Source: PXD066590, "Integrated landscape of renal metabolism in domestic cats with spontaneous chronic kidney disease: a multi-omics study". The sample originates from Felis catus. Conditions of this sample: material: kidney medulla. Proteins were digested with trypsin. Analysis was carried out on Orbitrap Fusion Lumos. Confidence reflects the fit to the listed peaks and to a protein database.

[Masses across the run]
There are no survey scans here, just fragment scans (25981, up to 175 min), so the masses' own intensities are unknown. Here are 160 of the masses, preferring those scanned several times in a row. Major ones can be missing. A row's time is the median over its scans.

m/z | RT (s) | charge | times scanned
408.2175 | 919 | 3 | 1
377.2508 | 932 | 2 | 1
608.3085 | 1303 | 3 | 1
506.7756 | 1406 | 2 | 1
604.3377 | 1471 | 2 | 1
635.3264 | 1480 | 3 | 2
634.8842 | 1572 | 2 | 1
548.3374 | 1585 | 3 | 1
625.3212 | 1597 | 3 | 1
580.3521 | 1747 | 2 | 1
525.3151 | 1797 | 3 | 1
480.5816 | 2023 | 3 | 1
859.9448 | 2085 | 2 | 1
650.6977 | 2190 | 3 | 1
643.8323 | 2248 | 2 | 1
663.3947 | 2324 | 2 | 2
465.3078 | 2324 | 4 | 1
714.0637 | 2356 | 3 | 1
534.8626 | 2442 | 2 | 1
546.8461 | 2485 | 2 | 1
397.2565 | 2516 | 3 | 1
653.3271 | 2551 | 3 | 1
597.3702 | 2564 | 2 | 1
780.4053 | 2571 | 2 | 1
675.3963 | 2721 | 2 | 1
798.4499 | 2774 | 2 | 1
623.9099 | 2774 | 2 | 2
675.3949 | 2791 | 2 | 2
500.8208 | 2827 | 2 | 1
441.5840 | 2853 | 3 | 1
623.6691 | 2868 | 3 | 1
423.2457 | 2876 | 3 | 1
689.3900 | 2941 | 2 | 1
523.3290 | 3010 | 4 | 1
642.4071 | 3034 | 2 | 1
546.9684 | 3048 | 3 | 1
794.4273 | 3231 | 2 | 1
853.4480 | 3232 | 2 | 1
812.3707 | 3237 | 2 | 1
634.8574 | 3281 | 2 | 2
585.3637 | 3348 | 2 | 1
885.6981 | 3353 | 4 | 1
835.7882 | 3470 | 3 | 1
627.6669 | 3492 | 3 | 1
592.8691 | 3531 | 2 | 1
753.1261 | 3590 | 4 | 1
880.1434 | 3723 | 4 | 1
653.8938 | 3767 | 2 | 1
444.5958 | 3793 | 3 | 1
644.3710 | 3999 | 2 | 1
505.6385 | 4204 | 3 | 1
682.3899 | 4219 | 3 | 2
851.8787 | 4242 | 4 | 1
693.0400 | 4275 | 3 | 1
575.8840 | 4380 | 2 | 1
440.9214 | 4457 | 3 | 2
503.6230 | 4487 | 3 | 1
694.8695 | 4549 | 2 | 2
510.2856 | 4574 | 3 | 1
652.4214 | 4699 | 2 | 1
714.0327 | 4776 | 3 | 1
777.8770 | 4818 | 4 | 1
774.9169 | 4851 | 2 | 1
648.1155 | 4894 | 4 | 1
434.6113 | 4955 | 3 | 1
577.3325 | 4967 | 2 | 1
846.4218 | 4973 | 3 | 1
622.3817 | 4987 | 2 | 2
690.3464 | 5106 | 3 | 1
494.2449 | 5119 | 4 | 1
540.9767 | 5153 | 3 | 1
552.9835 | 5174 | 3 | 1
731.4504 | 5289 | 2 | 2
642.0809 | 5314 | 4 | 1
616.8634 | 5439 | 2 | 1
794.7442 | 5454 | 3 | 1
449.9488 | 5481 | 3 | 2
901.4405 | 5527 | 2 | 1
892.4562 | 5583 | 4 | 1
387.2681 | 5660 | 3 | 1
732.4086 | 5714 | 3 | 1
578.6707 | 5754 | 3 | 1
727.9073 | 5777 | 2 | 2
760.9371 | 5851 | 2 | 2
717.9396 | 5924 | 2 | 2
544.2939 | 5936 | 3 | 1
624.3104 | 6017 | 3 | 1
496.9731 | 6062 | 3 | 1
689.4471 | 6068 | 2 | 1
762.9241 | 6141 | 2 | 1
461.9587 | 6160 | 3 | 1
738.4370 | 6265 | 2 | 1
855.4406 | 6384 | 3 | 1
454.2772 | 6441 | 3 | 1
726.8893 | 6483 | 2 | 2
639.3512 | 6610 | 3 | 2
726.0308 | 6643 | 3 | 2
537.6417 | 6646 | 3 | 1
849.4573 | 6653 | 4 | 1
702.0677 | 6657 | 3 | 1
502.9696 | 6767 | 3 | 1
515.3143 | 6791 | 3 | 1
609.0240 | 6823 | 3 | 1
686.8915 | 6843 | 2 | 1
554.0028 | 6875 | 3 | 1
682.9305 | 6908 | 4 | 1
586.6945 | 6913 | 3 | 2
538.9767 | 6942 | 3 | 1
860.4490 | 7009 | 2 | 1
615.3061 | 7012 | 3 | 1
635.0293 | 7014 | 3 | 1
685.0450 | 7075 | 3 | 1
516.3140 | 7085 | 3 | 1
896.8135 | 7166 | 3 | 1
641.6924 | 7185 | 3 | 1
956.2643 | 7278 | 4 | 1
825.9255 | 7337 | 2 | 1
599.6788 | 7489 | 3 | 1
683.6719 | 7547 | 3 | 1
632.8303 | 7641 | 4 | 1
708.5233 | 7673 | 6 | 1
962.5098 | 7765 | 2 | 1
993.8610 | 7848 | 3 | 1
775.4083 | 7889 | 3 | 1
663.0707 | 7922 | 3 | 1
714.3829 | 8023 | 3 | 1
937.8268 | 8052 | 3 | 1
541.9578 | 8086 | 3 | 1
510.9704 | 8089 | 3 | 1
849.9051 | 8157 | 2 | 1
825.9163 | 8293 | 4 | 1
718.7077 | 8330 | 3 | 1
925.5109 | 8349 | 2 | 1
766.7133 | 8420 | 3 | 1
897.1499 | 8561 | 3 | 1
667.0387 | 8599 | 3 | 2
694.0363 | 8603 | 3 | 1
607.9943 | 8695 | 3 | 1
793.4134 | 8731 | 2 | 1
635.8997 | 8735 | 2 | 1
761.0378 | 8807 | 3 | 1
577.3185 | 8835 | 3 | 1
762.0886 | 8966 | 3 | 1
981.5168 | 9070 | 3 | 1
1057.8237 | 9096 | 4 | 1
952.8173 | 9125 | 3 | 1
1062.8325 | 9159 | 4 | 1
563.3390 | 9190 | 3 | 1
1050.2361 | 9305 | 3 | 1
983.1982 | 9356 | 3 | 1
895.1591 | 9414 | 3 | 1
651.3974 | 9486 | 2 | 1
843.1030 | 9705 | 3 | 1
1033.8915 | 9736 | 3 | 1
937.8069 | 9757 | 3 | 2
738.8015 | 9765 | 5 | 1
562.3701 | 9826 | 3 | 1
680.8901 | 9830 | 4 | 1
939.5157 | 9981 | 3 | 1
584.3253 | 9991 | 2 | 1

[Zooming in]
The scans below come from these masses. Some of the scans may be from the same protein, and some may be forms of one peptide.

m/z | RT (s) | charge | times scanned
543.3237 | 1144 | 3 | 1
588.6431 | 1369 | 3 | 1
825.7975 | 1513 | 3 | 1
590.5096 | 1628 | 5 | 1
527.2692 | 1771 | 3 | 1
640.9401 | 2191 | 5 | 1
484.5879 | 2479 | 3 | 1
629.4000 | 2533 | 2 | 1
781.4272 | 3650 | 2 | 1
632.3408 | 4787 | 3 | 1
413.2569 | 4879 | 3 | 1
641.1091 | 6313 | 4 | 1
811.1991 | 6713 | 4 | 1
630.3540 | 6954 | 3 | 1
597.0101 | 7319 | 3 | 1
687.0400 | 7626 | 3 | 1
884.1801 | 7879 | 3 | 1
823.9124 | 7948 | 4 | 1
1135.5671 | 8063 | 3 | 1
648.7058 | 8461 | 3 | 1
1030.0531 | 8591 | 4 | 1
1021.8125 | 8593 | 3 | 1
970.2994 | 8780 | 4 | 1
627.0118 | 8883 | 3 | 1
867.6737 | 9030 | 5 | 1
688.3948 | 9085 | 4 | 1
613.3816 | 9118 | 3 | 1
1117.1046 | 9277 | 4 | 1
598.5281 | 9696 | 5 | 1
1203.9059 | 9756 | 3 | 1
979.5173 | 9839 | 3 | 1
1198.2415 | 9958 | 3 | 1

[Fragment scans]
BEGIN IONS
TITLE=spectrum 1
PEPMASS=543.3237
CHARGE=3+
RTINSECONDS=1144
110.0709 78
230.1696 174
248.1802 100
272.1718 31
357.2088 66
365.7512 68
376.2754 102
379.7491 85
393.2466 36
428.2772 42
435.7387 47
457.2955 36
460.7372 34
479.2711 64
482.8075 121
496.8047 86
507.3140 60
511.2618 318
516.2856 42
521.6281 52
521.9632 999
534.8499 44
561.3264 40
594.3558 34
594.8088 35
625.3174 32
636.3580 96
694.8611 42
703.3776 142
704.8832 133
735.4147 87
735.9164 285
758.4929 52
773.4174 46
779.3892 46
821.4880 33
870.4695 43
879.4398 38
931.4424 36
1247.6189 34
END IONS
Peptide candidates: {"(tmt)-K(tmt)GNPHEMK(tmt)": "99%"}
Peak assignments: cleaved tag = 230.1696, y1 = 376.2754, y3 = 636.3580, b5(2+) = 496.8047, b3(2+) = 379.7491, imm H = 110.0709, y2 = 507.3140, b3 = 758.4929, y5(2+) = 435.7387, y4 = 773.4174, y5 = 870.4695, b4(2+) = 428.2772, b6(2+) = 561.3264

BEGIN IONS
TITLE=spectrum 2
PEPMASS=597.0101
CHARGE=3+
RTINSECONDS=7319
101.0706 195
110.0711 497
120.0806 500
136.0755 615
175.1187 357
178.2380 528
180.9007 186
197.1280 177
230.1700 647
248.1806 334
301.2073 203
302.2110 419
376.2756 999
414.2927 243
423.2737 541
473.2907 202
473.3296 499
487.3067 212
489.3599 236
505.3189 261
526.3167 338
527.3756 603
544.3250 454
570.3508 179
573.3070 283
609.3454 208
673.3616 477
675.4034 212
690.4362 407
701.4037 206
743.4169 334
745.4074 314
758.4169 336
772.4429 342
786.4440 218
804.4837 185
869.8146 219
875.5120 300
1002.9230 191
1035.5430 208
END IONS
Peptide candidates: {"(tmt)-ALLYNAQLEALQGR": "99%"}
Peak assignments: cleaved tag = 230.1700, imm Y = 136.0755, b3 = 527.3756, y6 = 673.3616, y5 = 544.3250, b4 = 690.4362, y1 = 175.1187, b6 = 875.5120, b2 = 414.2927, y7 = 786.4440, b1 = 301.2073, y4 = 473.2907, imm Q = 101.0706, b5 = 804.4837

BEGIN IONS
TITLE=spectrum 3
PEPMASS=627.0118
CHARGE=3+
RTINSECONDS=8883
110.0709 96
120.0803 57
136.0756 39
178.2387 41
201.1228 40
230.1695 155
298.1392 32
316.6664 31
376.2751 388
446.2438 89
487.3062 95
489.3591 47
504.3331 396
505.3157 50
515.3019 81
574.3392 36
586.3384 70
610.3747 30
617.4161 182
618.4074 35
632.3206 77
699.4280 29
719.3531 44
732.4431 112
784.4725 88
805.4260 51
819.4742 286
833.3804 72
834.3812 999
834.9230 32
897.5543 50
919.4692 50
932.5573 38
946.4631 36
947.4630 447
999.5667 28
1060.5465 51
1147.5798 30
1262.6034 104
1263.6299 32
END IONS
Peptide candidates: {"(tmt)-SEWSDLLSDLQK(tmt)": "99%"}
Peak assignments: b5 = 834.3812, b6 = 947.4630, y2 = 504.3331, y1 = 376.2751, y5 = 819.4742, y3 = 617.4161, cleaved tag = 230.1695, y4 = 732.4431, b9 = 1262.6034, y2-17 = 487.3062, b2 = 446.2438, b3 = 632.3206, b7 = 1060.5465, a6 = 919.4692, b4 = 719.3531, int(LS) = 201.1228, y6 = 932.5573, b8 = 1147.5798

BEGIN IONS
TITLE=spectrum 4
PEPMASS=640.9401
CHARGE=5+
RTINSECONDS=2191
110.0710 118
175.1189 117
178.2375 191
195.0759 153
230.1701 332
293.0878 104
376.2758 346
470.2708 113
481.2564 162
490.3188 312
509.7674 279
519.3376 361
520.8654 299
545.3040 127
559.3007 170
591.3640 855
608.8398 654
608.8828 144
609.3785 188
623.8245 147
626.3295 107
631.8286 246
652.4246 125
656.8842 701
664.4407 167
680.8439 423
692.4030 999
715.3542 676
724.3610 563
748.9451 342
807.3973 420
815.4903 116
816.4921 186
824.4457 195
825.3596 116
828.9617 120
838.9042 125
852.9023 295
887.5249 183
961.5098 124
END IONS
Peptide candidates: {"(tmt)-TEHQVHGVENSPC(cam)IAMGSPLK(tmt)PTPR": "99%"}
Peak assignments: y11(2+) = 692.4030, y9(2+) = 591.3640, y10(2+) = 656.8842, b11-18(2+) = 715.3542, b11(2+) = 724.3610, b10(2+) = 680.8439, y7(2+) = 519.3376, y12(2+) = 748.9451, cleaved tag = 230.1701, b13(2+) = 852.9023, b7(2+) = 509.7674, b5 = 824.4457, b8(2+) = 559.3007, b6(2+) = 481.2564, b9(2+) = 623.8245, b6 = 961.5098, y13(2+) = 828.9617, imm H = 110.0710, y1 = 175.1189, y4 = 470.2708

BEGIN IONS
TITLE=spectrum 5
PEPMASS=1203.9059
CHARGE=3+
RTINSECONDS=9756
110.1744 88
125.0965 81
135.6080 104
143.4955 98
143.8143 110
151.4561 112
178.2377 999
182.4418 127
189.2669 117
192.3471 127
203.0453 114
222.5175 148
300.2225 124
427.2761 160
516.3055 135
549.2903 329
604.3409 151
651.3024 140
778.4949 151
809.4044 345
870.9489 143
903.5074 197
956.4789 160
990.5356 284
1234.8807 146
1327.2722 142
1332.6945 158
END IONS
Peptide candidates: {"(tmt)-TSMPYFQM(ox)SPIDSSIC(cam)WNDLSWLQSITR with an M+1 precursor": "85%", "something unlisted": "15%"}
Peak assignments: b5 = 809.4044, b3 = 549.2903, y8 = 990.5356, y7 = 903.5074, b6 = 956.4789, y11 = 1332.6945, y5 = 604.3409

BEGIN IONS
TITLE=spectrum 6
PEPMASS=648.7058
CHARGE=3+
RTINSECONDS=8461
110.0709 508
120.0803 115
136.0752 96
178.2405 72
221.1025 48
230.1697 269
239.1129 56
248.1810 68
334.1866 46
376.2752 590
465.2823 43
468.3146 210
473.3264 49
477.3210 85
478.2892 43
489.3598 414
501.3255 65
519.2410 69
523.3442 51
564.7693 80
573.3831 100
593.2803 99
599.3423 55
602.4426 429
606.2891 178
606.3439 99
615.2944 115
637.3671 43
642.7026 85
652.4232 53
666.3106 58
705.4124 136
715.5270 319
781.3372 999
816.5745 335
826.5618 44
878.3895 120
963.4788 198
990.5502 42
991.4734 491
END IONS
Peptide candidates: {"(tmt)-C(cam)EFDPLHTLLLK(tmt)": "99%"}
Peak assignments: b4 = 781.3372, y1 = 376.2752, imm H = 110.0709, b6 = 991.4734, y3 = 602.4426, y2 = 489.3598, y5 = 816.5745, y4 = 715.5270, cleaved tag = 230.1697, y6-18(2+) = 468.3146, a6 = 963.4788, b8-18(2+) = 606.2891, b5 = 878.3895, b8(2+) = 615.2944, imm F = 120.0803, y8-18(2+) = 573.3831, parent-18(3+) = 642.7026, y6(2+) = 477.3210, b7(2+) = 564.7693, b2 = 519.2410, b3 = 666.3106, int(HT) = 239.1129, int(HT-18) = 221.1025, int(LHTL) = 465.2823

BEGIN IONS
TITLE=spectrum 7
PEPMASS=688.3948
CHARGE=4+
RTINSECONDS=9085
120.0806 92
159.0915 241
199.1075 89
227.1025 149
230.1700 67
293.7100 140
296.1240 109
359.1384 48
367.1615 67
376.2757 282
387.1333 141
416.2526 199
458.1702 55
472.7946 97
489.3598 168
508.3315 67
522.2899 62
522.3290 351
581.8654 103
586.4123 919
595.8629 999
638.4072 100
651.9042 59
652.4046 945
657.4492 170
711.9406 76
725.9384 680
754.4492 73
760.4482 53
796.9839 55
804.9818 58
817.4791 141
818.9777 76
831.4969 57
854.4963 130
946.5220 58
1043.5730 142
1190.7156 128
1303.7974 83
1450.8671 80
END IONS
Peptide candidates: {"(tmt)-K(tmt)EDLVFIFWAPEC(cam)APLK(tmt)": "99%"}
Peak assignments: b6(2+) = 595.8629, b7(2+) = 652.4046, y3 = 586.4123, b8(2+) = 725.9384, b5(2+) = 522.3290, y1 = 376.2757, imm W = 159.0915, b3(2+) = 416.2526, y4 = 657.4492, y2 = 489.3598, int(PE) = 227.1025, y7 = 1043.5730, y5 = 817.4791, int(PEC(cam)) = 387.1333, y3(2+) = 293.7100, b10(2+) = 854.4963, b6 = 1190.7156, b4(2+) = 472.7946, imm F = 120.0806, int(PE-28) = 199.1075, b7 = 1303.7974, b8 = 1450.8671, b9(2+) = 818.9777, cleaved tag = 230.1700, y7(2+) = 522.2899, y6 = 946.5220, b3 = 831.4969, int(APEC(cam)) = 458.1702

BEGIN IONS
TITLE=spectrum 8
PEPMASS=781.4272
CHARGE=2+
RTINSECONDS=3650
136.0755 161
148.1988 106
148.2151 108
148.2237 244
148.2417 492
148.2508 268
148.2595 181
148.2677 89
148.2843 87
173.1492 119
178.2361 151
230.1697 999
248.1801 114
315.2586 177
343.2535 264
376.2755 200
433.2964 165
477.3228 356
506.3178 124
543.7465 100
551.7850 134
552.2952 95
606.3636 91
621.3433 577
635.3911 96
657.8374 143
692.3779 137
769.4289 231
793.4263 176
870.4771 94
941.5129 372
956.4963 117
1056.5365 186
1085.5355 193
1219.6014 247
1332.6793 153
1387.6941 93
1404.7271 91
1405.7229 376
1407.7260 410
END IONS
Peptide candidates: {"(tmt)-LYDATYETK(tmt)": "99%"}
Peak assignments: cleaved tag = 230.1697, b3 = 621.3433, y6 = 941.5129, y2 = 477.3228, b1 = 343.2535, y8 = 1219.6014, y4 = 769.4289, y1 = 376.2755, b7 = 1085.5355, y7 = 1056.5365, a1 = 315.2586, b5 = 793.4263, imm Y = 136.0755, b4 = 692.3779, b2 = 506.3178, b6 = 956.4963, y5 = 870.4771, y3 = 606.3636

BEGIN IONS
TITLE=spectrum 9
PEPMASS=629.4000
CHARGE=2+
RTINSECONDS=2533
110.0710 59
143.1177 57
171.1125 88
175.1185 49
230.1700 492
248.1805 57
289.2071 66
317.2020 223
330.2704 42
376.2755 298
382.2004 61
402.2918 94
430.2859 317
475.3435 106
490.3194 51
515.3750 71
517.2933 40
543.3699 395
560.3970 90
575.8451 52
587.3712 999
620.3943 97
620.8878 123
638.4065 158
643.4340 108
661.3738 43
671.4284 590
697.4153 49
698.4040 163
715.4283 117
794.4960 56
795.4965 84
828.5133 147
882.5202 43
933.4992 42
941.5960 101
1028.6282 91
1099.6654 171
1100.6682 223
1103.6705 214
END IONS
Peptide candidates: {"(tmt)-SLLQPNK(tmt)": "99%"}
Peak assignments: y3 = 587.3712, b4 = 671.4284, cleaved tag = 230.1700, b3 = 543.3699, b2 = 430.2859, y1 = 376.2755, b1 = 317.2020, y4-17 = 698.4040, y5 = 828.5133, parent-17(2+) = 620.8878, y4 = 715.4283, a4 = 643.4340, y6 = 941.5960, parent-18(2+) = 620.3943, a2 = 402.2918, a3 = 515.3750, a1 = 289.2071, y2 = 490.3194, y4-18 = 697.4153, b6 = 882.5202

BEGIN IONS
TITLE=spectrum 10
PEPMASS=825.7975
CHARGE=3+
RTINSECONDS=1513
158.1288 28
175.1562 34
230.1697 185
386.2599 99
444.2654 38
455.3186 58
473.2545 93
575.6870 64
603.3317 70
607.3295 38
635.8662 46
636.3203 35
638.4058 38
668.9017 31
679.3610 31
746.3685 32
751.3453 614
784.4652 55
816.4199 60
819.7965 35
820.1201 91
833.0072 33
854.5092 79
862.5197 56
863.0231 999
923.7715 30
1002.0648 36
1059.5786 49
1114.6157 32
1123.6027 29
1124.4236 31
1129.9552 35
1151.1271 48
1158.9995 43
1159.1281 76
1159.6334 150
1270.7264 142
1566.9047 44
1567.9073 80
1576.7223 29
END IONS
Peptide candidates: {"(tmt)-QDYDPK(tmt)PK(tmt)PSNEITR": "99%"}
Peak assignments: y11(2+) = 863.0231, b4 = 751.3453, cleaved tag = 230.1697, y9 = 1270.7264, b2 = 473.2545, parent-17(3+) = 820.1201, y11-17(2+) = 854.5092, b6(2+) = 603.3317, y7 = 816.4199, int(PK(tmt)) = 455.3186, y14(2+) = 1059.5786, b14(2+) = 1151.1271, y9(2+) = 635.8662, y13(2+) = 1002.0648, parent-18(3+) = 819.7965, b3 = 636.3203

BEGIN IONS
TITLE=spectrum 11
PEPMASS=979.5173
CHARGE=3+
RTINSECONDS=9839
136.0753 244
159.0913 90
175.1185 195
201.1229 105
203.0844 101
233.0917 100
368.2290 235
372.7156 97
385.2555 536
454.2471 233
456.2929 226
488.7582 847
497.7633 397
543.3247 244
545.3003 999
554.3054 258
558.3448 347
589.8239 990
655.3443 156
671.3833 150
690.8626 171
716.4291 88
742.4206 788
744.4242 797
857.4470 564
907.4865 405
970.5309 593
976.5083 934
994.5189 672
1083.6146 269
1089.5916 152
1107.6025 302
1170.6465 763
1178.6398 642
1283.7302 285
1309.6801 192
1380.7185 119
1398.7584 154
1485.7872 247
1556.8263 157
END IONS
Peptide candidates: {"(tmt)-VAGTWYSLAMAASDISLLDAQSAPLR": "99%"}
Peak assignments: b7-18 = 976.5083, b5 = 744.4242, y7 = 742.4206, y11 = 1170.6465, b7 = 994.5189, b9 = 1178.6398, y9 = 970.5309, y8 = 857.4470, y3 = 385.2555, b6 = 907.4865, b4 = 558.3448, b8 = 1107.6025, y12 = 1283.7302, y10 = 1083.6146, y14 = 1485.7872, y5 = 543.3247, imm Y = 136.0753, y3-17 = 368.2290, y4 = 456.2929, y1 = 175.1185, b10 = 1309.6801, y15 = 1556.8263, y13 = 1398.7584, b8-18 = 1089.5916, y6 = 671.3833, b11 = 1380.7185, int(SL) = 201.1229, int(AM) = 203.0844, imm W = 159.0913, a5 = 716.4291

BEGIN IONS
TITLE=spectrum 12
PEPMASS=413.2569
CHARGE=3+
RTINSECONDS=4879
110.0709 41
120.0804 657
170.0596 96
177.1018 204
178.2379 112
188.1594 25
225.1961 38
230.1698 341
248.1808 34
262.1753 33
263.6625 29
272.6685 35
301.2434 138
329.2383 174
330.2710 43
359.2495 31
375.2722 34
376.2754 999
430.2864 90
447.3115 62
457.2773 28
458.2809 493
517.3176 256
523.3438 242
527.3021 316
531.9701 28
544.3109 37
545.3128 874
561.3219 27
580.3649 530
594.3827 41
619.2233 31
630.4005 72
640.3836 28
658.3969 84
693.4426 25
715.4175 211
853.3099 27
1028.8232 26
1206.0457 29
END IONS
Peptide candidates: {"(tmt)-VESLGFK(tmt)": "99%"}
Peak assignments: y1 = 376.2754, b3 = 545.3128, imm F = 120.0804, y3 = 580.3649, b2 = 458.2809, cleaved tag = 230.1698, b3-18 = 527.3021, a3 = 517.3176, y2 = 523.3438, b5 = 715.4175, b1 = 329.2383, a1 = 301.2434, a2 = 430.2864, b4 = 658.3969, a4 = 630.4005, y2(2+) = 262.1753, y1-17 = 359.2495, b4-18 = 640.3836, y4 = 693.4426

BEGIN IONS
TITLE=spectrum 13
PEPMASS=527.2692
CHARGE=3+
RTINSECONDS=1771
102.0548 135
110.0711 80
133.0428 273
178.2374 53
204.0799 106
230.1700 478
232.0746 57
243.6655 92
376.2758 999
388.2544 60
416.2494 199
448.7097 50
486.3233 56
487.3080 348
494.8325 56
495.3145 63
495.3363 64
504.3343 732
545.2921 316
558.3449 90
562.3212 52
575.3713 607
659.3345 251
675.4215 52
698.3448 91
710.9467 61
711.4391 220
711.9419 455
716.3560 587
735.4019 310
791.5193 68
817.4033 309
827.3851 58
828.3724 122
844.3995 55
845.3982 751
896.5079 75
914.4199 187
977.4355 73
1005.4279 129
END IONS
Peptide candidates: {"(tmt)-WENGEC(cam)AQK(tmt)": "99%"}
Peak assignments: y1 = 376.2758, b5 = 845.3982, y2 = 504.3343, y3 = 575.3713, b4 = 716.3560, cleaved tag = 230.1700, y2-17 = 487.3080, b2 = 545.2921, y4 = 735.4019, a5 = 817.4033, imm C(cam) = 133.0428, b3 = 659.3345, b1 = 416.2494, imm E = 102.0548, b6 = 1005.4279, b5-17 = 828.3724, int(C(cam)A-28) = 204.0799, b4-18 = 698.3448, y3-17 = 558.3449, a6 = 977.4355, a1 = 388.2544, b5-18 = 827.3851, int(C(cam)A) = 232.0746, y2-18 = 486.3233

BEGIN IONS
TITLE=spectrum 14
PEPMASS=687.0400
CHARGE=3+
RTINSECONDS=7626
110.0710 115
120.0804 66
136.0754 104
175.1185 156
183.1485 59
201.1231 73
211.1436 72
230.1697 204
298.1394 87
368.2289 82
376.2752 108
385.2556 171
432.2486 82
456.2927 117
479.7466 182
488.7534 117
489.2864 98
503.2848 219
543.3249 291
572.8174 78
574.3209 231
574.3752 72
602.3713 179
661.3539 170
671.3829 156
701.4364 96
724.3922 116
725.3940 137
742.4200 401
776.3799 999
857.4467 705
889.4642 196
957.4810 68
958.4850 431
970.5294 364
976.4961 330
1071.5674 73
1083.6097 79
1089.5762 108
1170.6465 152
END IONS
Compared with scan 11, this peptide measures about 877.43 Da lighter. Recurring here: that scan's y4, y5, y6, y7, y8, y9, y10 and y11. Moved by the same mass: scan 11's b10 to 432.2486 (b2 here), b11 to 503.2848 (b3 here).
Peptide candidates: {"(tmt)-AMAASDISLLDAQSAPLR": "99%"}
Peak assignments: b6 = 776.3799, y8 = 857.4467, b8-18 = 958.4850, y7 = 742.4200, y9 = 970.5294, b8 = 976.4961, y5 = 543.3249, b4 = 574.3209, b3 = 503.2848, cleaved tag = 230.1697, b7 = 889.4642, y3 = 385.2556, b5 = 661.3539, y1 = 175.1185, y6 = 671.3829, y11 = 1170.6465, y7-17 = 725.3940, y4 = 456.2927, b9 = 1089.5762, y3-17 = 368.2289, b2 = 432.2486, y10 = 1083.6097, b9-18 = 1071.5674, int(IS) = 201.1231, int(PL) = 211.1436, int(PL-28) = 183.1485

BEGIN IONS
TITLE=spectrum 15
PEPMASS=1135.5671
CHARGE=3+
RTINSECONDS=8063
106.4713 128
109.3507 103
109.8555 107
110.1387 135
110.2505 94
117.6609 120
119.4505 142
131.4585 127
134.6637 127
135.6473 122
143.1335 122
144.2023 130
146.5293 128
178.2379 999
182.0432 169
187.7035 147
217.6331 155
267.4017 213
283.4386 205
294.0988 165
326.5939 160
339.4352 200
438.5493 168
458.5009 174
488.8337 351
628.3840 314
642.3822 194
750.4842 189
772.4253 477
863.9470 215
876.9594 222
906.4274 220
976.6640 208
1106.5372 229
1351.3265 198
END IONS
Peptide candidates: {"(tmt)-K(tmt)YLLFC(cam)MENSAEPEQSLAC(cam)QC(cam)LVR": "90%"}
Peak assignments: b8(2+) = 772.4253, b4(2+) = 488.8337, y9 = 1106.5372, y7 = 906.4274, b10-18(2+) = 863.9470, b4 = 976.6640, b6(2+) = 642.3822, b2 = 750.4842

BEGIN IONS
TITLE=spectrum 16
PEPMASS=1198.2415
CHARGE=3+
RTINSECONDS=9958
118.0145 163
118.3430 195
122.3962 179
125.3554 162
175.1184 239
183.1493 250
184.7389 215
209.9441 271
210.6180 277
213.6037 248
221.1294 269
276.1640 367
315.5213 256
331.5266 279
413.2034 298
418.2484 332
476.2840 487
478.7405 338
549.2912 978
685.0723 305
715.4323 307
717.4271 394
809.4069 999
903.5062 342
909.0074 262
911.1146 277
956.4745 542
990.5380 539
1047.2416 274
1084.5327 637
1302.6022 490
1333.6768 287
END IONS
Peptide candidates: {"(tmt)-TSMPYFQMSPIDSSIC(cam)WNDLSWLQSITR": "90%"}
Peak assignments: b5 = 809.4069, b3 = 549.2912, b7 = 1084.5327, b6 = 956.4745, y8 = 990.5380, b9 = 1302.6022, y4 = 476.2840, y6 = 717.4271, y2 = 276.1640, y7 = 903.5062, b2 = 418.2484, int(SPID) = 413.2034, y1 = 175.1184

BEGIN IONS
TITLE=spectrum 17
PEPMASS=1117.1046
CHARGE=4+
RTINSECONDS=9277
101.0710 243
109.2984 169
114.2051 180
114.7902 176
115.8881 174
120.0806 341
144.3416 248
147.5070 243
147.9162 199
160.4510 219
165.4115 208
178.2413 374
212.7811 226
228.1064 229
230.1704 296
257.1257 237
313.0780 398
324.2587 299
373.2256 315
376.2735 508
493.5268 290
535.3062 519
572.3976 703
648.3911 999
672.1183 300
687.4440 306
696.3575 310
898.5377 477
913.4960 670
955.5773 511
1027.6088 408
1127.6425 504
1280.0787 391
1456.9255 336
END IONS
Peptide candidates: {"(tmt)-SAFLPPLPSSVQNLAHPPEVVLTDFQTLDGSQYNPVK(tmt) with an M+1 precursor": "55%", "something unlisted": "45%"}
Peak assignments: b4 = 648.3911, y3 = 572.3976, b3 = 535.3062, b7 = 955.5773, y1 = 376.2735, imm F = 120.0806, cleaved tag = 230.1704, imm Q = 101.0710

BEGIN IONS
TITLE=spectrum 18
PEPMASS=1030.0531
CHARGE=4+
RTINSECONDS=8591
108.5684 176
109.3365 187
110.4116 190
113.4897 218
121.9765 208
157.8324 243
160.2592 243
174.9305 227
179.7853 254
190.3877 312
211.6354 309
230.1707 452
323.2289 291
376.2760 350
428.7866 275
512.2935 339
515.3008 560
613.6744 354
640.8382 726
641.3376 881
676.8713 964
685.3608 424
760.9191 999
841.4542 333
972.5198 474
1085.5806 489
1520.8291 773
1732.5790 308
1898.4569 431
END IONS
Peptide candidates: unknown

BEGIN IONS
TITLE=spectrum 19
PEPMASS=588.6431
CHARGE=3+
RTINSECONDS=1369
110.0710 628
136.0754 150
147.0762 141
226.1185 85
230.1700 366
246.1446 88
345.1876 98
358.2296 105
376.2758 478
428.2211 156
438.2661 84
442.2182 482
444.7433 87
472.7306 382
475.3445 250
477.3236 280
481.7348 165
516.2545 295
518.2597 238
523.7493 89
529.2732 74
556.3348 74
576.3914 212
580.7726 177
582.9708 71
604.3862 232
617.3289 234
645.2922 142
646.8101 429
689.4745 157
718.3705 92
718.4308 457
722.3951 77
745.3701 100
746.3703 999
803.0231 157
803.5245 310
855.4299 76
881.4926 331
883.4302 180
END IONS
Peptide candidates: {"(tmt)-QC(cam)VEHYNEVK(tmt)": "99%"}
Peak assignments: b4 = 746.3703, imm H = 110.0710, b5(2+) = 442.2182, y1 = 376.2758, y4 = 718.4308, cleaved tag = 230.1700, y5 = 881.4926, y2 = 475.3445, b2 = 518.2597, b3 = 617.3289, y3 = 604.3862, b5 = 883.4302, b7(2+) = 580.7726, imm Y = 136.0754, b8(2+) = 645.2922, b1 = 358.2296, b6(2+) = 523.7493, a5 = 855.4299, parent-17(3+) = 582.9708

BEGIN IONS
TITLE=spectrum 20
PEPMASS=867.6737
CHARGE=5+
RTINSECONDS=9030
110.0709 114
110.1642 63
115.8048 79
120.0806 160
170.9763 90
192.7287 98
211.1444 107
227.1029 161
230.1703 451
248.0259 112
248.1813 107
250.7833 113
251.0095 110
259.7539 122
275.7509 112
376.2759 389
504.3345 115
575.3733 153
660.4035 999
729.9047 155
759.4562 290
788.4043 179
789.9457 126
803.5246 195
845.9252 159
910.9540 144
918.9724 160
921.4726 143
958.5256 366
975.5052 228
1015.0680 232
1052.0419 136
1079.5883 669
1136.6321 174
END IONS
Peptide candidates: {"(tmt)-VYVEELK(tmt)PTPEGDLEILLQK(tmt)WEN(deam)GEC(cam)AQK(tmt) with an M+1 precursor": "85%", "something unlisted": "15%"}
Peak assignments: b7(2+) = 660.4035, b15(2+) = 1079.5883, cleaved tag = 230.1703, y1 = 376.2759, b13(2+) = 958.5256, b9(2+) = 759.4562, b14(2+) = 1015.0680, y12(2+) = 975.5052, int(PE) = 227.1029, y11(2+) = 918.9724, y3 = 575.3733, y6 = 921.4726, y2 = 504.3345

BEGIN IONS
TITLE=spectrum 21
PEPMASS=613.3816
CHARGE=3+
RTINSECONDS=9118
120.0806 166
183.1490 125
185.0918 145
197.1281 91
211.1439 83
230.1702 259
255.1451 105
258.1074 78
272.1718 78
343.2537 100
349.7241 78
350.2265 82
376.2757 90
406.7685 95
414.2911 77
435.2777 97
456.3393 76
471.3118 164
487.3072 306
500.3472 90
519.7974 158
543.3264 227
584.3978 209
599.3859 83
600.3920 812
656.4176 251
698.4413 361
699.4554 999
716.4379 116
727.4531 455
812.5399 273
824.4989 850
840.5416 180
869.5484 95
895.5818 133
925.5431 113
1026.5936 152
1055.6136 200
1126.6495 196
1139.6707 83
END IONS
Peptide candidates: {"(tmt)-SGLLVLTTPLASLAPR": "99%"}
Peak assignments: b5 = 699.4554, y8 = 824.4989, b4 = 600.3920, y7 = 727.4531, b3 = 487.3072, b6 = 812.5399, cleaved tag = 230.1702, y5 = 543.3264, y10 = 1026.5936, b7-18 = 895.5818, int(PL-28) = 183.1490, y9 = 925.5431, y2-17 = 255.1451, y11 = 1139.6707, int(PL) = 211.1439, y2 = 272.1718

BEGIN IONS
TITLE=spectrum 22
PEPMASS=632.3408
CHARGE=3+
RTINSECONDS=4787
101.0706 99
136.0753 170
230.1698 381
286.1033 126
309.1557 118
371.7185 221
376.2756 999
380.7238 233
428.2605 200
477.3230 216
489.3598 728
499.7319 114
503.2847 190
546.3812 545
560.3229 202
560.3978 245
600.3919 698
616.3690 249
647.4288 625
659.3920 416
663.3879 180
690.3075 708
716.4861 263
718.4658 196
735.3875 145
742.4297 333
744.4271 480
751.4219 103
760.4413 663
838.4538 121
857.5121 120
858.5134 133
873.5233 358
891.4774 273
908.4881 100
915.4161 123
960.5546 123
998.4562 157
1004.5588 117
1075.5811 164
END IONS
Peptide candidates: {"(tmt)-ANC(cam)DPQTYGIGLK(tmt)": "99%"}
Peak assignments: y1 = 376.2756, y2 = 489.3598, b4 = 690.3075, y3 = 546.3812, cleaved tag = 230.1698, y5 = 716.4861, imm Y = 136.0753, b7-18 = 998.4562, b6 = 915.4161, imm Q = 101.0706
Likely co-fragmented peptide: (tmt)-TQTVTISDTASALK(tmt) (3+, m/z 632.03): b3 = 560.3229, y3 = 560.3978, y4 = 647.4288, b4 = 659.3920, y5 = 718.4658, b5 = 760.4413, b6 = 873.5233, b7 = 960.5546, b8 = 1075.5811

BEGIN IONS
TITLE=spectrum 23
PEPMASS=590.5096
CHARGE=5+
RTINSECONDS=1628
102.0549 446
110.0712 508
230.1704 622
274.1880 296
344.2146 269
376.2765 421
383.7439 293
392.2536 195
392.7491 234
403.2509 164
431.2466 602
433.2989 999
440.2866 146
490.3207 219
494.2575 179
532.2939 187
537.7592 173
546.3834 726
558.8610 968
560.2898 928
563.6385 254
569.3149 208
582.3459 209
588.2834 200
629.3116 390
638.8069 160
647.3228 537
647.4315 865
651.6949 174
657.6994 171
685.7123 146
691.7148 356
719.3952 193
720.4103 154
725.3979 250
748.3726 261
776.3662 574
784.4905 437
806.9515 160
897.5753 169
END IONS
Peptide candidates: {"(tmt)-NSESETTGYK(tmt)DDHEIHTLGK(tmt)": "99%"}
Peak assignments: y2 = 433.2989, b3 = 560.2898, y4 = 647.4315, y3 = 546.3834, cleaved tag = 230.1704, b2 = 431.2466, b5 = 776.3662, b4 = 647.3228, imm H = 110.0712, imm E = 102.0549, y5 = 784.4905, y1 = 376.2765, b4-18 = 629.3116, y5-18(2+) = 383.7439, b1 = 344.2146, a5 = 748.3726, y5(2+) = 392.7491, y8(2+) = 582.3459, a3 = 532.2939, y13(3+) = 657.6994, y6 = 897.5753, a2 = 403.2509, y6-18(2+) = 440.2866

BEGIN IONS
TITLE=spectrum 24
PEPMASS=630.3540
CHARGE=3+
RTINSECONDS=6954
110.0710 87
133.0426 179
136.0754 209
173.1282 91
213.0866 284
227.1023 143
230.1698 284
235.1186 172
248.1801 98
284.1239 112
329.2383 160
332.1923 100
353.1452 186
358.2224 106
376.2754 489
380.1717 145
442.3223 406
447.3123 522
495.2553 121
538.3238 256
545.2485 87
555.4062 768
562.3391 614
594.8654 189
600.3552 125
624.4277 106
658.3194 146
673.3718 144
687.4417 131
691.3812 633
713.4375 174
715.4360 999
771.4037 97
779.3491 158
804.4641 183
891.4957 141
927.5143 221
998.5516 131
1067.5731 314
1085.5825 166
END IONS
Peptide candidates: {"(tmt)-VLIC(cam)PDASLEDAK(tmt)": "99%"}
Peak assignments: b4 = 715.4360, b3 = 555.4062, y4 = 691.3812, y3 = 562.3391, y2 = 447.3123, y1 = 376.2754, b2 = 442.3223, b8-18 = 1067.5731, int(PD) = 213.0866, cleaved tag = 230.1698, b6 = 927.5143, y5 = 804.4641, imm C(cam) = 133.0426, b8 = 1085.5825, b1 = 329.2383, y4-18 = 673.3718, y6 = 891.4957, a4 = 687.4417, b7 = 998.5516, int(PDA) = 284.1239

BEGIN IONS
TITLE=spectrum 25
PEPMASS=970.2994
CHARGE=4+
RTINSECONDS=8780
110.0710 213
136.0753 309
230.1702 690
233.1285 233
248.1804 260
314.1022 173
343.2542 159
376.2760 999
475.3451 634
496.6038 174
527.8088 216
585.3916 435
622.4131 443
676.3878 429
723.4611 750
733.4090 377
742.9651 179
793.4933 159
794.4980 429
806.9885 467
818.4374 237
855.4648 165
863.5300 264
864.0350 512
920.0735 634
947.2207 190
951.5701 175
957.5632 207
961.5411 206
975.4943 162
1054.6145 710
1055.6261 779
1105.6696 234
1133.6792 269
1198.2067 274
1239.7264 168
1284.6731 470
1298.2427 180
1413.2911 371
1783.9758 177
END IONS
Peptide candidates: {"(tmt)-KNIILEEGK(tmt)EILVGDVGQTVDDPYATFVK(tmt)": "70%", "K(tmt)NIILEEGK(tmt)EILVGDVGQTVDDPYATFVK(tmt)": "30%"}
Peak assignments (first sequence): y1 = 376.2760, b15(2+) = 1055.6261, y4 = 723.4611, y7 = 1054.6145, cleaved tag = 230.1702, y2 = 475.3451, b12(2+) = 920.0735, b11(2+)+i = 864.0350, y9 = 1284.6731, b10(2+) = 806.9885, y3 = 622.4131, b3 = 585.3916, y5 = 794.4980, imm Y = 136.0753, b17(2+) = 1133.6792, b11(2+) = 863.5300, y7(2+) = 527.8088, y6 = 957.5632, b19-17(2+) = 1239.7264

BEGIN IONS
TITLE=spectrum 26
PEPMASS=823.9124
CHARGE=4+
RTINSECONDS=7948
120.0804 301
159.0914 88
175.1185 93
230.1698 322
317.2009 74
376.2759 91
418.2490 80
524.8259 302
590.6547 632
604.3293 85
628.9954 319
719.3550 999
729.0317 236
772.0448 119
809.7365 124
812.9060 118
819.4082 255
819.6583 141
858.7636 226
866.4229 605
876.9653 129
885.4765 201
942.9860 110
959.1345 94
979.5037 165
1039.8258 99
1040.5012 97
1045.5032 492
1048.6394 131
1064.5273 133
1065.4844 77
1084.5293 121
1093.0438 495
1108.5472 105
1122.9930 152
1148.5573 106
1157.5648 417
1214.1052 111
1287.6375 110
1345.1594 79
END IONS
Peptide candidates: {"(tmt)-STWDFIEGGADDSFTRDDNIAAFK(tmt)R": "99%"}
Peak assignments: b4 = 719.3550, y13(3+) = 590.6547, b5 = 866.4229, y18(2+) = 1093.0438, y19(2+) = 1157.5648, cleaved tag = 230.1698, y14(3+) = 628.9954, y7(2+) = 524.8259, imm F = 120.0804, parent-18(4+) = 819.4082, y18(3+) = 729.0317, y21(3+) = 858.7636, y13(2+) = 885.4765, b6 = 979.5037, b18(2+) = 1122.9930, parent-17(4+) = 819.6583, y17(2+) = 1064.5273, y7 = 1048.6394, y13-17(2+) = 876.9653, y20(3+) = 809.7365, y18-17(2+) = 1084.5293, y19(3+) = 772.0448, y20(2+) = 1214.1052, y14(2+) = 942.9860, y21(2+) = 1287.6375, y19-18(2+) = 1148.5573, b7 = 1108.5472, y23(3+) = 959.1345, y1 = 175.1185, imm W = 159.0914, b3 = 604.3293, b2 = 418.2490, y22(2+) = 1345.1594, b17(2+) = 1065.4844, b1 = 317.2009

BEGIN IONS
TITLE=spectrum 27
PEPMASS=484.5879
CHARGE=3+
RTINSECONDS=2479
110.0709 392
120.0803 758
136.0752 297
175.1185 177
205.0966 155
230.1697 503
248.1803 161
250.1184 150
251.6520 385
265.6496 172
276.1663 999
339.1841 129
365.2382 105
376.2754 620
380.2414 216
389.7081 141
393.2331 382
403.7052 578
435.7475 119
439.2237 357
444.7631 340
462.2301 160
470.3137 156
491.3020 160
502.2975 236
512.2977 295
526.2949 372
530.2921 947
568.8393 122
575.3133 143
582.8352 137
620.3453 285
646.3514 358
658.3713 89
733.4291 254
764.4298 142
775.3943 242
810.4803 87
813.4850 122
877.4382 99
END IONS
Peptide candidates: {"(tmt)-YHFEALADTR": "99%"}
Peak assignments: y2 = 276.1663, b2 = 530.2921, imm F = 120.0803, b4(2+) = 403.7052, cleaved tag = 230.1697, imm H = 110.0709, b1 = 393.2331, y6 = 646.3514, b5(2+) = 439.2237, imm Y = 136.0752, y7 = 775.3943, a2 = 502.2975, y1 = 175.1185, b2(2+) = 265.6496, y4 = 462.2301, y5 = 575.3133, b3(2+) = 339.1841, a1 = 365.2382, b5 = 877.4382

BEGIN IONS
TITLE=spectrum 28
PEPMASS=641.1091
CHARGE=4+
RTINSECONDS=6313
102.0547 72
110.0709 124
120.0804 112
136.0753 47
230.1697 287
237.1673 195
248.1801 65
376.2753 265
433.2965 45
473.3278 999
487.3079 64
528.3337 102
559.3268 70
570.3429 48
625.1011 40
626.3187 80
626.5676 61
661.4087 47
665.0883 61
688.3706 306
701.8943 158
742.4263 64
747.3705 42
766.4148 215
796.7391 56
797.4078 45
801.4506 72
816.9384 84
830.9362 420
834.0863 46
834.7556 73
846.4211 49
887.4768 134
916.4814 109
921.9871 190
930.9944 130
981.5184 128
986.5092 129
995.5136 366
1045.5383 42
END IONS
Peptide candidates: {"(tmt)-SLEEIDEK(tmt)EELSEVPK(tmt)": "99%"}
Peak assignments: y2 = 473.3278, b10(2+) = 830.9362, b13(2+) = 995.5136, b4 = 688.3706, cleaved tag = 230.1697, y1 = 376.2753, b9(2+) = 766.4148, y2(2+) = 237.1673, b12-18(2+) = 921.9871, b8(2+) = 701.8943, b11(2+) = 887.4768, b12(2+) = 930.9944, b13-18(2+) = 986.5092, b6 = 916.4814, b5 = 801.4506, imm E = 102.0547, b3 = 559.3268, int(EK(tmt)) = 487.3079

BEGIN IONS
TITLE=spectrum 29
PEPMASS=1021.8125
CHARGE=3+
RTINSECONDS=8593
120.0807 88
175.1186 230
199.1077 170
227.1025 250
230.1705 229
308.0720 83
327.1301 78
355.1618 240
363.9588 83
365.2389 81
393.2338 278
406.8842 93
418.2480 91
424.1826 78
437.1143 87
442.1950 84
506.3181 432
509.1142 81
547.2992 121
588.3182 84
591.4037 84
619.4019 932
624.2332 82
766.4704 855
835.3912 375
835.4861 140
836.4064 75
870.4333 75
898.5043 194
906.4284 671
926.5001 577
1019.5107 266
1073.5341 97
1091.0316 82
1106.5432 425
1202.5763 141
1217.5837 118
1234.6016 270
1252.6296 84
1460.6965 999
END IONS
Peptide candidates: {"(tmt)-YLLFC(cam)M(ox)ENSAEPEQSLAC(cam)QC(cam)LVR": "99%"}
Peak assignments: y12 = 1460.6965, b3 = 619.4019, b4 = 766.4704, y7 = 906.4284, b5 = 926.5001, b2 = 506.3181, y9 = 1106.5432, y6 = 835.3912, b1 = 393.2338, y10 = 1234.6016, y8 = 1019.5107, int(EP) = 227.1025, int(PEQ) = 355.1618, y1 = 175.1186, cleaved tag = 230.1705, a5 = 898.5043, int(EP-28) = 199.1077, b7 = 1202.5763, y4 = 547.2992, y10-17 = 1217.5837, b6 = 1073.5341, imm F = 120.0807, int(C(cam)M(ox)E) = 437.1143, int(PEQS) = 442.1950, b8-64 = 1252.6296, a3 = 591.4037, int(C(cam)M(ox)) = 308.0720, a1 = 365.2389

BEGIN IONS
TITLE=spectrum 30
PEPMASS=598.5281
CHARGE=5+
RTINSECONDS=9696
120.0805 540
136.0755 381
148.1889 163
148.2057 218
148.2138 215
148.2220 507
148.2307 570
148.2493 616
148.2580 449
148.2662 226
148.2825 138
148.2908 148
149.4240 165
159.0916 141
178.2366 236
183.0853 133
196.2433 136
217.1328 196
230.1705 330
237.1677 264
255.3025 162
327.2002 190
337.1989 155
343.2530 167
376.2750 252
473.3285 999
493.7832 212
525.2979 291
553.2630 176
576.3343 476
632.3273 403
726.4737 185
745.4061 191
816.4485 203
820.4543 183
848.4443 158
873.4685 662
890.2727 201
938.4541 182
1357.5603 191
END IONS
Peptide candidates: {"(tmt)-IC(cam)ELAGLADEVASVYQSNLPGVPK(tmt)": "90%"}
Peak assignments: y2 = 473.3285, b6 = 873.4685, y9-17(2+) = 576.3343, b3 = 632.3273, imm Y = 136.0755, cleaved tag = 230.1705, y2(2+) = 237.1677, y1 = 376.2750, b5 = 816.4485, b4 = 745.4061, y5 = 726.4737, b1 = 343.2530

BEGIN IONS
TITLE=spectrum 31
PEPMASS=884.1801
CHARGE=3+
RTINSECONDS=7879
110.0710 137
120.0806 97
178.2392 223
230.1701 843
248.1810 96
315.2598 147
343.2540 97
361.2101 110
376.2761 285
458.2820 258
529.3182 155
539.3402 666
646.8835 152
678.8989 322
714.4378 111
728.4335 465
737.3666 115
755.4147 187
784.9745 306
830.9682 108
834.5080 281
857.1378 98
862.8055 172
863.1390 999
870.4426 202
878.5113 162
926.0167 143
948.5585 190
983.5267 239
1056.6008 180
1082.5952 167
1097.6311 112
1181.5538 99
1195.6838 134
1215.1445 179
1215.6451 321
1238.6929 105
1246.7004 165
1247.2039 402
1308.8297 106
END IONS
Peptide candidates: {"(tmt)-IDALNENK(tmt)VLVLDTDYK(tmt)": "99%"}
Peak assignments: cleaved tag = 230.1701, y2 = 539.3402, b9(2+) = 728.4335, b8(2+) = 678.8989, b10(2+) = 784.9745, y1 = 376.2761, b11(2+) = 834.5080, b2 = 458.2820, y6 = 983.5267, y5 = 870.4426, b13(2+) = 948.5585, y4 = 755.4147, b15(2+) = 1056.6008, y7 = 1082.5952, parent-17(3+) = 878.5113, b3 = 529.3182, a1 = 315.2598, y8 = 1195.6838, b1 = 343.2540

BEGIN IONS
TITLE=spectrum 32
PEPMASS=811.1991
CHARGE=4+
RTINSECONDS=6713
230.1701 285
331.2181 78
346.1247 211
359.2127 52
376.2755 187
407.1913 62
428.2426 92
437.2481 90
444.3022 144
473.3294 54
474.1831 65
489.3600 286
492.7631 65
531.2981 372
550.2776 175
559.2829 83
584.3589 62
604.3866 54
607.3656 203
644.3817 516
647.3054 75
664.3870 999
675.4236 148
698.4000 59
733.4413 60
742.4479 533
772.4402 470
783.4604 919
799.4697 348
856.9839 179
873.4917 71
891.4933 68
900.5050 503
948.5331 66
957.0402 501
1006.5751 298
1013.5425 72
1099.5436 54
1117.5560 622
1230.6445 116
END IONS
Peptide candidates: {"(tmt)-ETAIQTEDLVISDNPK(tmt)EPQADLK(tmt)": "99%"}
Peak assignments: b8 = 1117.5560, y9(2+) = 742.4479, b4 = 644.3817, y12(2+) = 900.5050, y13(2+) = 957.0402, b5 = 772.4402, b3 = 531.2981, y10(2+) = 799.4697, y14(2+) = 1006.5751, y2 = 489.3600, cleaved tag = 230.1701, int(TED) = 346.1247, y1 = 376.2755, y11(2+) = 856.9839, y4 = 675.4236, b9 = 1230.6445, a1 = 331.2181, b6 = 873.4917, y12-18(2+) = 891.4933, y13-17(2+) = 948.5331, int(QTED) = 474.1831, int(PK(tmt)E) = 584.3589, y9-18(2+) = 733.4413, int(NPK(tmt)E) = 698.4000, b8-18 = 1099.5436, y3 = 604.3866, b1 = 359.2127

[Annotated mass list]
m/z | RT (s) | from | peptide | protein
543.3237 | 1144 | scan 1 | (tmt)-K(tmt)GNPHEMK(tmt) | NDUFA10
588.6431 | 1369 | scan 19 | (tmt)-QC(cam)VEHYNEVK(tmt) | NDUFA10
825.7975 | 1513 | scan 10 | (tmt)-QDYDPK(tmt)PK(tmt)PSNEITR | COBLL1
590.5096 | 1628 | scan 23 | (tmt)-NSESETTGYK(tmt)DDHEIHTLGK(tmt) | COBLL1
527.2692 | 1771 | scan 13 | (tmt)-WENGEC(cam)AQK(tmt) | LGB of Bos taurus, a contaminant
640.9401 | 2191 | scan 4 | (tmt)-TEHQVHGVENSPC(cam)IAMGSPLK(tmt)PTPR | COBLL1
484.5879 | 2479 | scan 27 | (tmt)-YHFEALADTR | C8A
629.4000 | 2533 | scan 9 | (tmt)-SLLQPNK(tmt) | C8A
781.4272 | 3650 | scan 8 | (tmt)-LYDATYETK(tmt) | MANF
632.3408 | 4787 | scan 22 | (tmt)-ANC(cam)DPQTYGIGLK(tmt) | ETFDH
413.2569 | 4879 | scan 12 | (tmt)-VESLGFK(tmt) | HAO2
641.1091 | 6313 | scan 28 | (tmt)-SLEEIDEK(tmt)EELSEVPK(tmt) | COBLL1
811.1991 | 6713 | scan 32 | (tmt)-ETAIQTEDLVISDNPK(tmt)EPQADLK(tmt) | COBLL1
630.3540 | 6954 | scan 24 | (tmt)-VLIC(cam)PDASLEDAK(tmt) | PARK7
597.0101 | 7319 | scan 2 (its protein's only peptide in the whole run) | (tmt)-ALLYNAQLEALQGR | PEX1 (rests on one peptide)
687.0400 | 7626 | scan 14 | (tmt)-AMAASDISLLDAQSAPLR | LGB of Bos taurus, a contaminant
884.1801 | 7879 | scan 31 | (tmt)-IDALNENK(tmt)VLVLDTDYK(tmt) | LGB of Bos taurus, a contaminant
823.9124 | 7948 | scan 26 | (tmt)-STWDFIEGGADDSFTRDDNIAAFK(tmt)R | HAO2
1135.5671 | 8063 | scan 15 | (tmt)-K(tmt)YLLFC(cam)MENSAEPEQSLAC(cam)QC(cam)LVR | LGB of Bos taurus, a contaminant
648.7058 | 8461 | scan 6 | (tmt)-C(cam)EFDPLHTLLLK(tmt) | COBLL1
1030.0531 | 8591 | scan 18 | not assigned | -
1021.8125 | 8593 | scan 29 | (tmt)-YLLFC(cam)M(ox)ENSAEPEQSLAC(cam)QC(cam)LVR | LGB of Bos taurus, a contaminant
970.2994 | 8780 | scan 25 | (tmt)-KNIILEEGK(tmt)EILVGDVGQTVDDPYATFVK(tmt) (site uncertain) | MANF
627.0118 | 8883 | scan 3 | (tmt)-SEWSDLLSDLQK(tmt) | PFKM
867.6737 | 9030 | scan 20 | (tmt)-VYVEELK(tmt)PTPEGDLEILLQK(tmt)WEN(deam)GEC(cam)AQK(tmt) with an M+1 precursor | LGB of Bos taurus, a contaminant
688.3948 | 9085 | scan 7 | (tmt)-K(tmt)EDLVFIFWAPEC(cam)APLK(tmt) | MANF
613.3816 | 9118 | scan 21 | (tmt)-SGLLVLTTPLASLAPR | COASY
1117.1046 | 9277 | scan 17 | (tmt)-SAFLPPLPSSVQNLAHPPEVVLTDFQTLDGSQYNPVK(tmt) with an M+1 precursor (uncertain) | COASY, if the peptide is right
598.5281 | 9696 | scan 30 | (tmt)-IC(cam)ELAGLADEVASVYQSNLPGVPK(tmt) | MAVS
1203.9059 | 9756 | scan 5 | (tmt)-TSMPYFQM(ox)SPIDSSIC(cam)WNDLSWLQSITR with an M+1 precursor | HAO2
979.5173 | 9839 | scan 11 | (tmt)-VAGTWYSLAMAASDISLLDAQSAPLR | LGB of Bos taurus, a contaminant
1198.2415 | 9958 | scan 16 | (tmt)-TSMPYFQMSPIDSSIC(cam)WNDLSWLQSITR | HAO2

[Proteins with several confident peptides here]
- Scans 1 and 19: 2 peptides of NADH dehydrogenase [ubiquinone] 1 alpha subcomplex subunit 10, mitochondrial (NDUFA10, A0ABI7X5N5). These scans cover residues 182-191 and 221-228 of its 455 residues.
- Scans 4, 6, 10, 23, 28 and 32: 6 peptides of Cordon-bleu ubiquitin-like domain-containing protein (COBLL1, A0ABI7ZK83). These scans cover residues 256-267, 545-560, 839-853, 877-896, 905-927 and 934-958 of its 1258 residues.
- Scans 5, 12, 16 and 26: 3 peptides of FMN hydroxy acid dehydrogenase domain-containing protein (HAO2, A0ABI8A0E3). These scans cover residues 20-44, 145-151 and 191-218 of its 377 residues.
- Scans 7, 8 and 25: 3 peptides of ADF-H domain-containing protein (MANF, A0ABI7ZQ15). These scans cover residues 89-117, 128-136 and 140-156 of its 210 residues.
- Scans 9 and 27: 2 peptides of MACPF domain-containing protein (C8A, A0ABI8A625). These scans cover residues 65-71 and 218-227 of its 590 residues.
- Scans 11, 13, 14, 15, 20, 29 and 31: 7 peptides of Beta-lactoglobulin (LGB, P02754, Bos taurus), a common contaminant. These scans cover residues 31-85 and 100-140 of its 178 residues.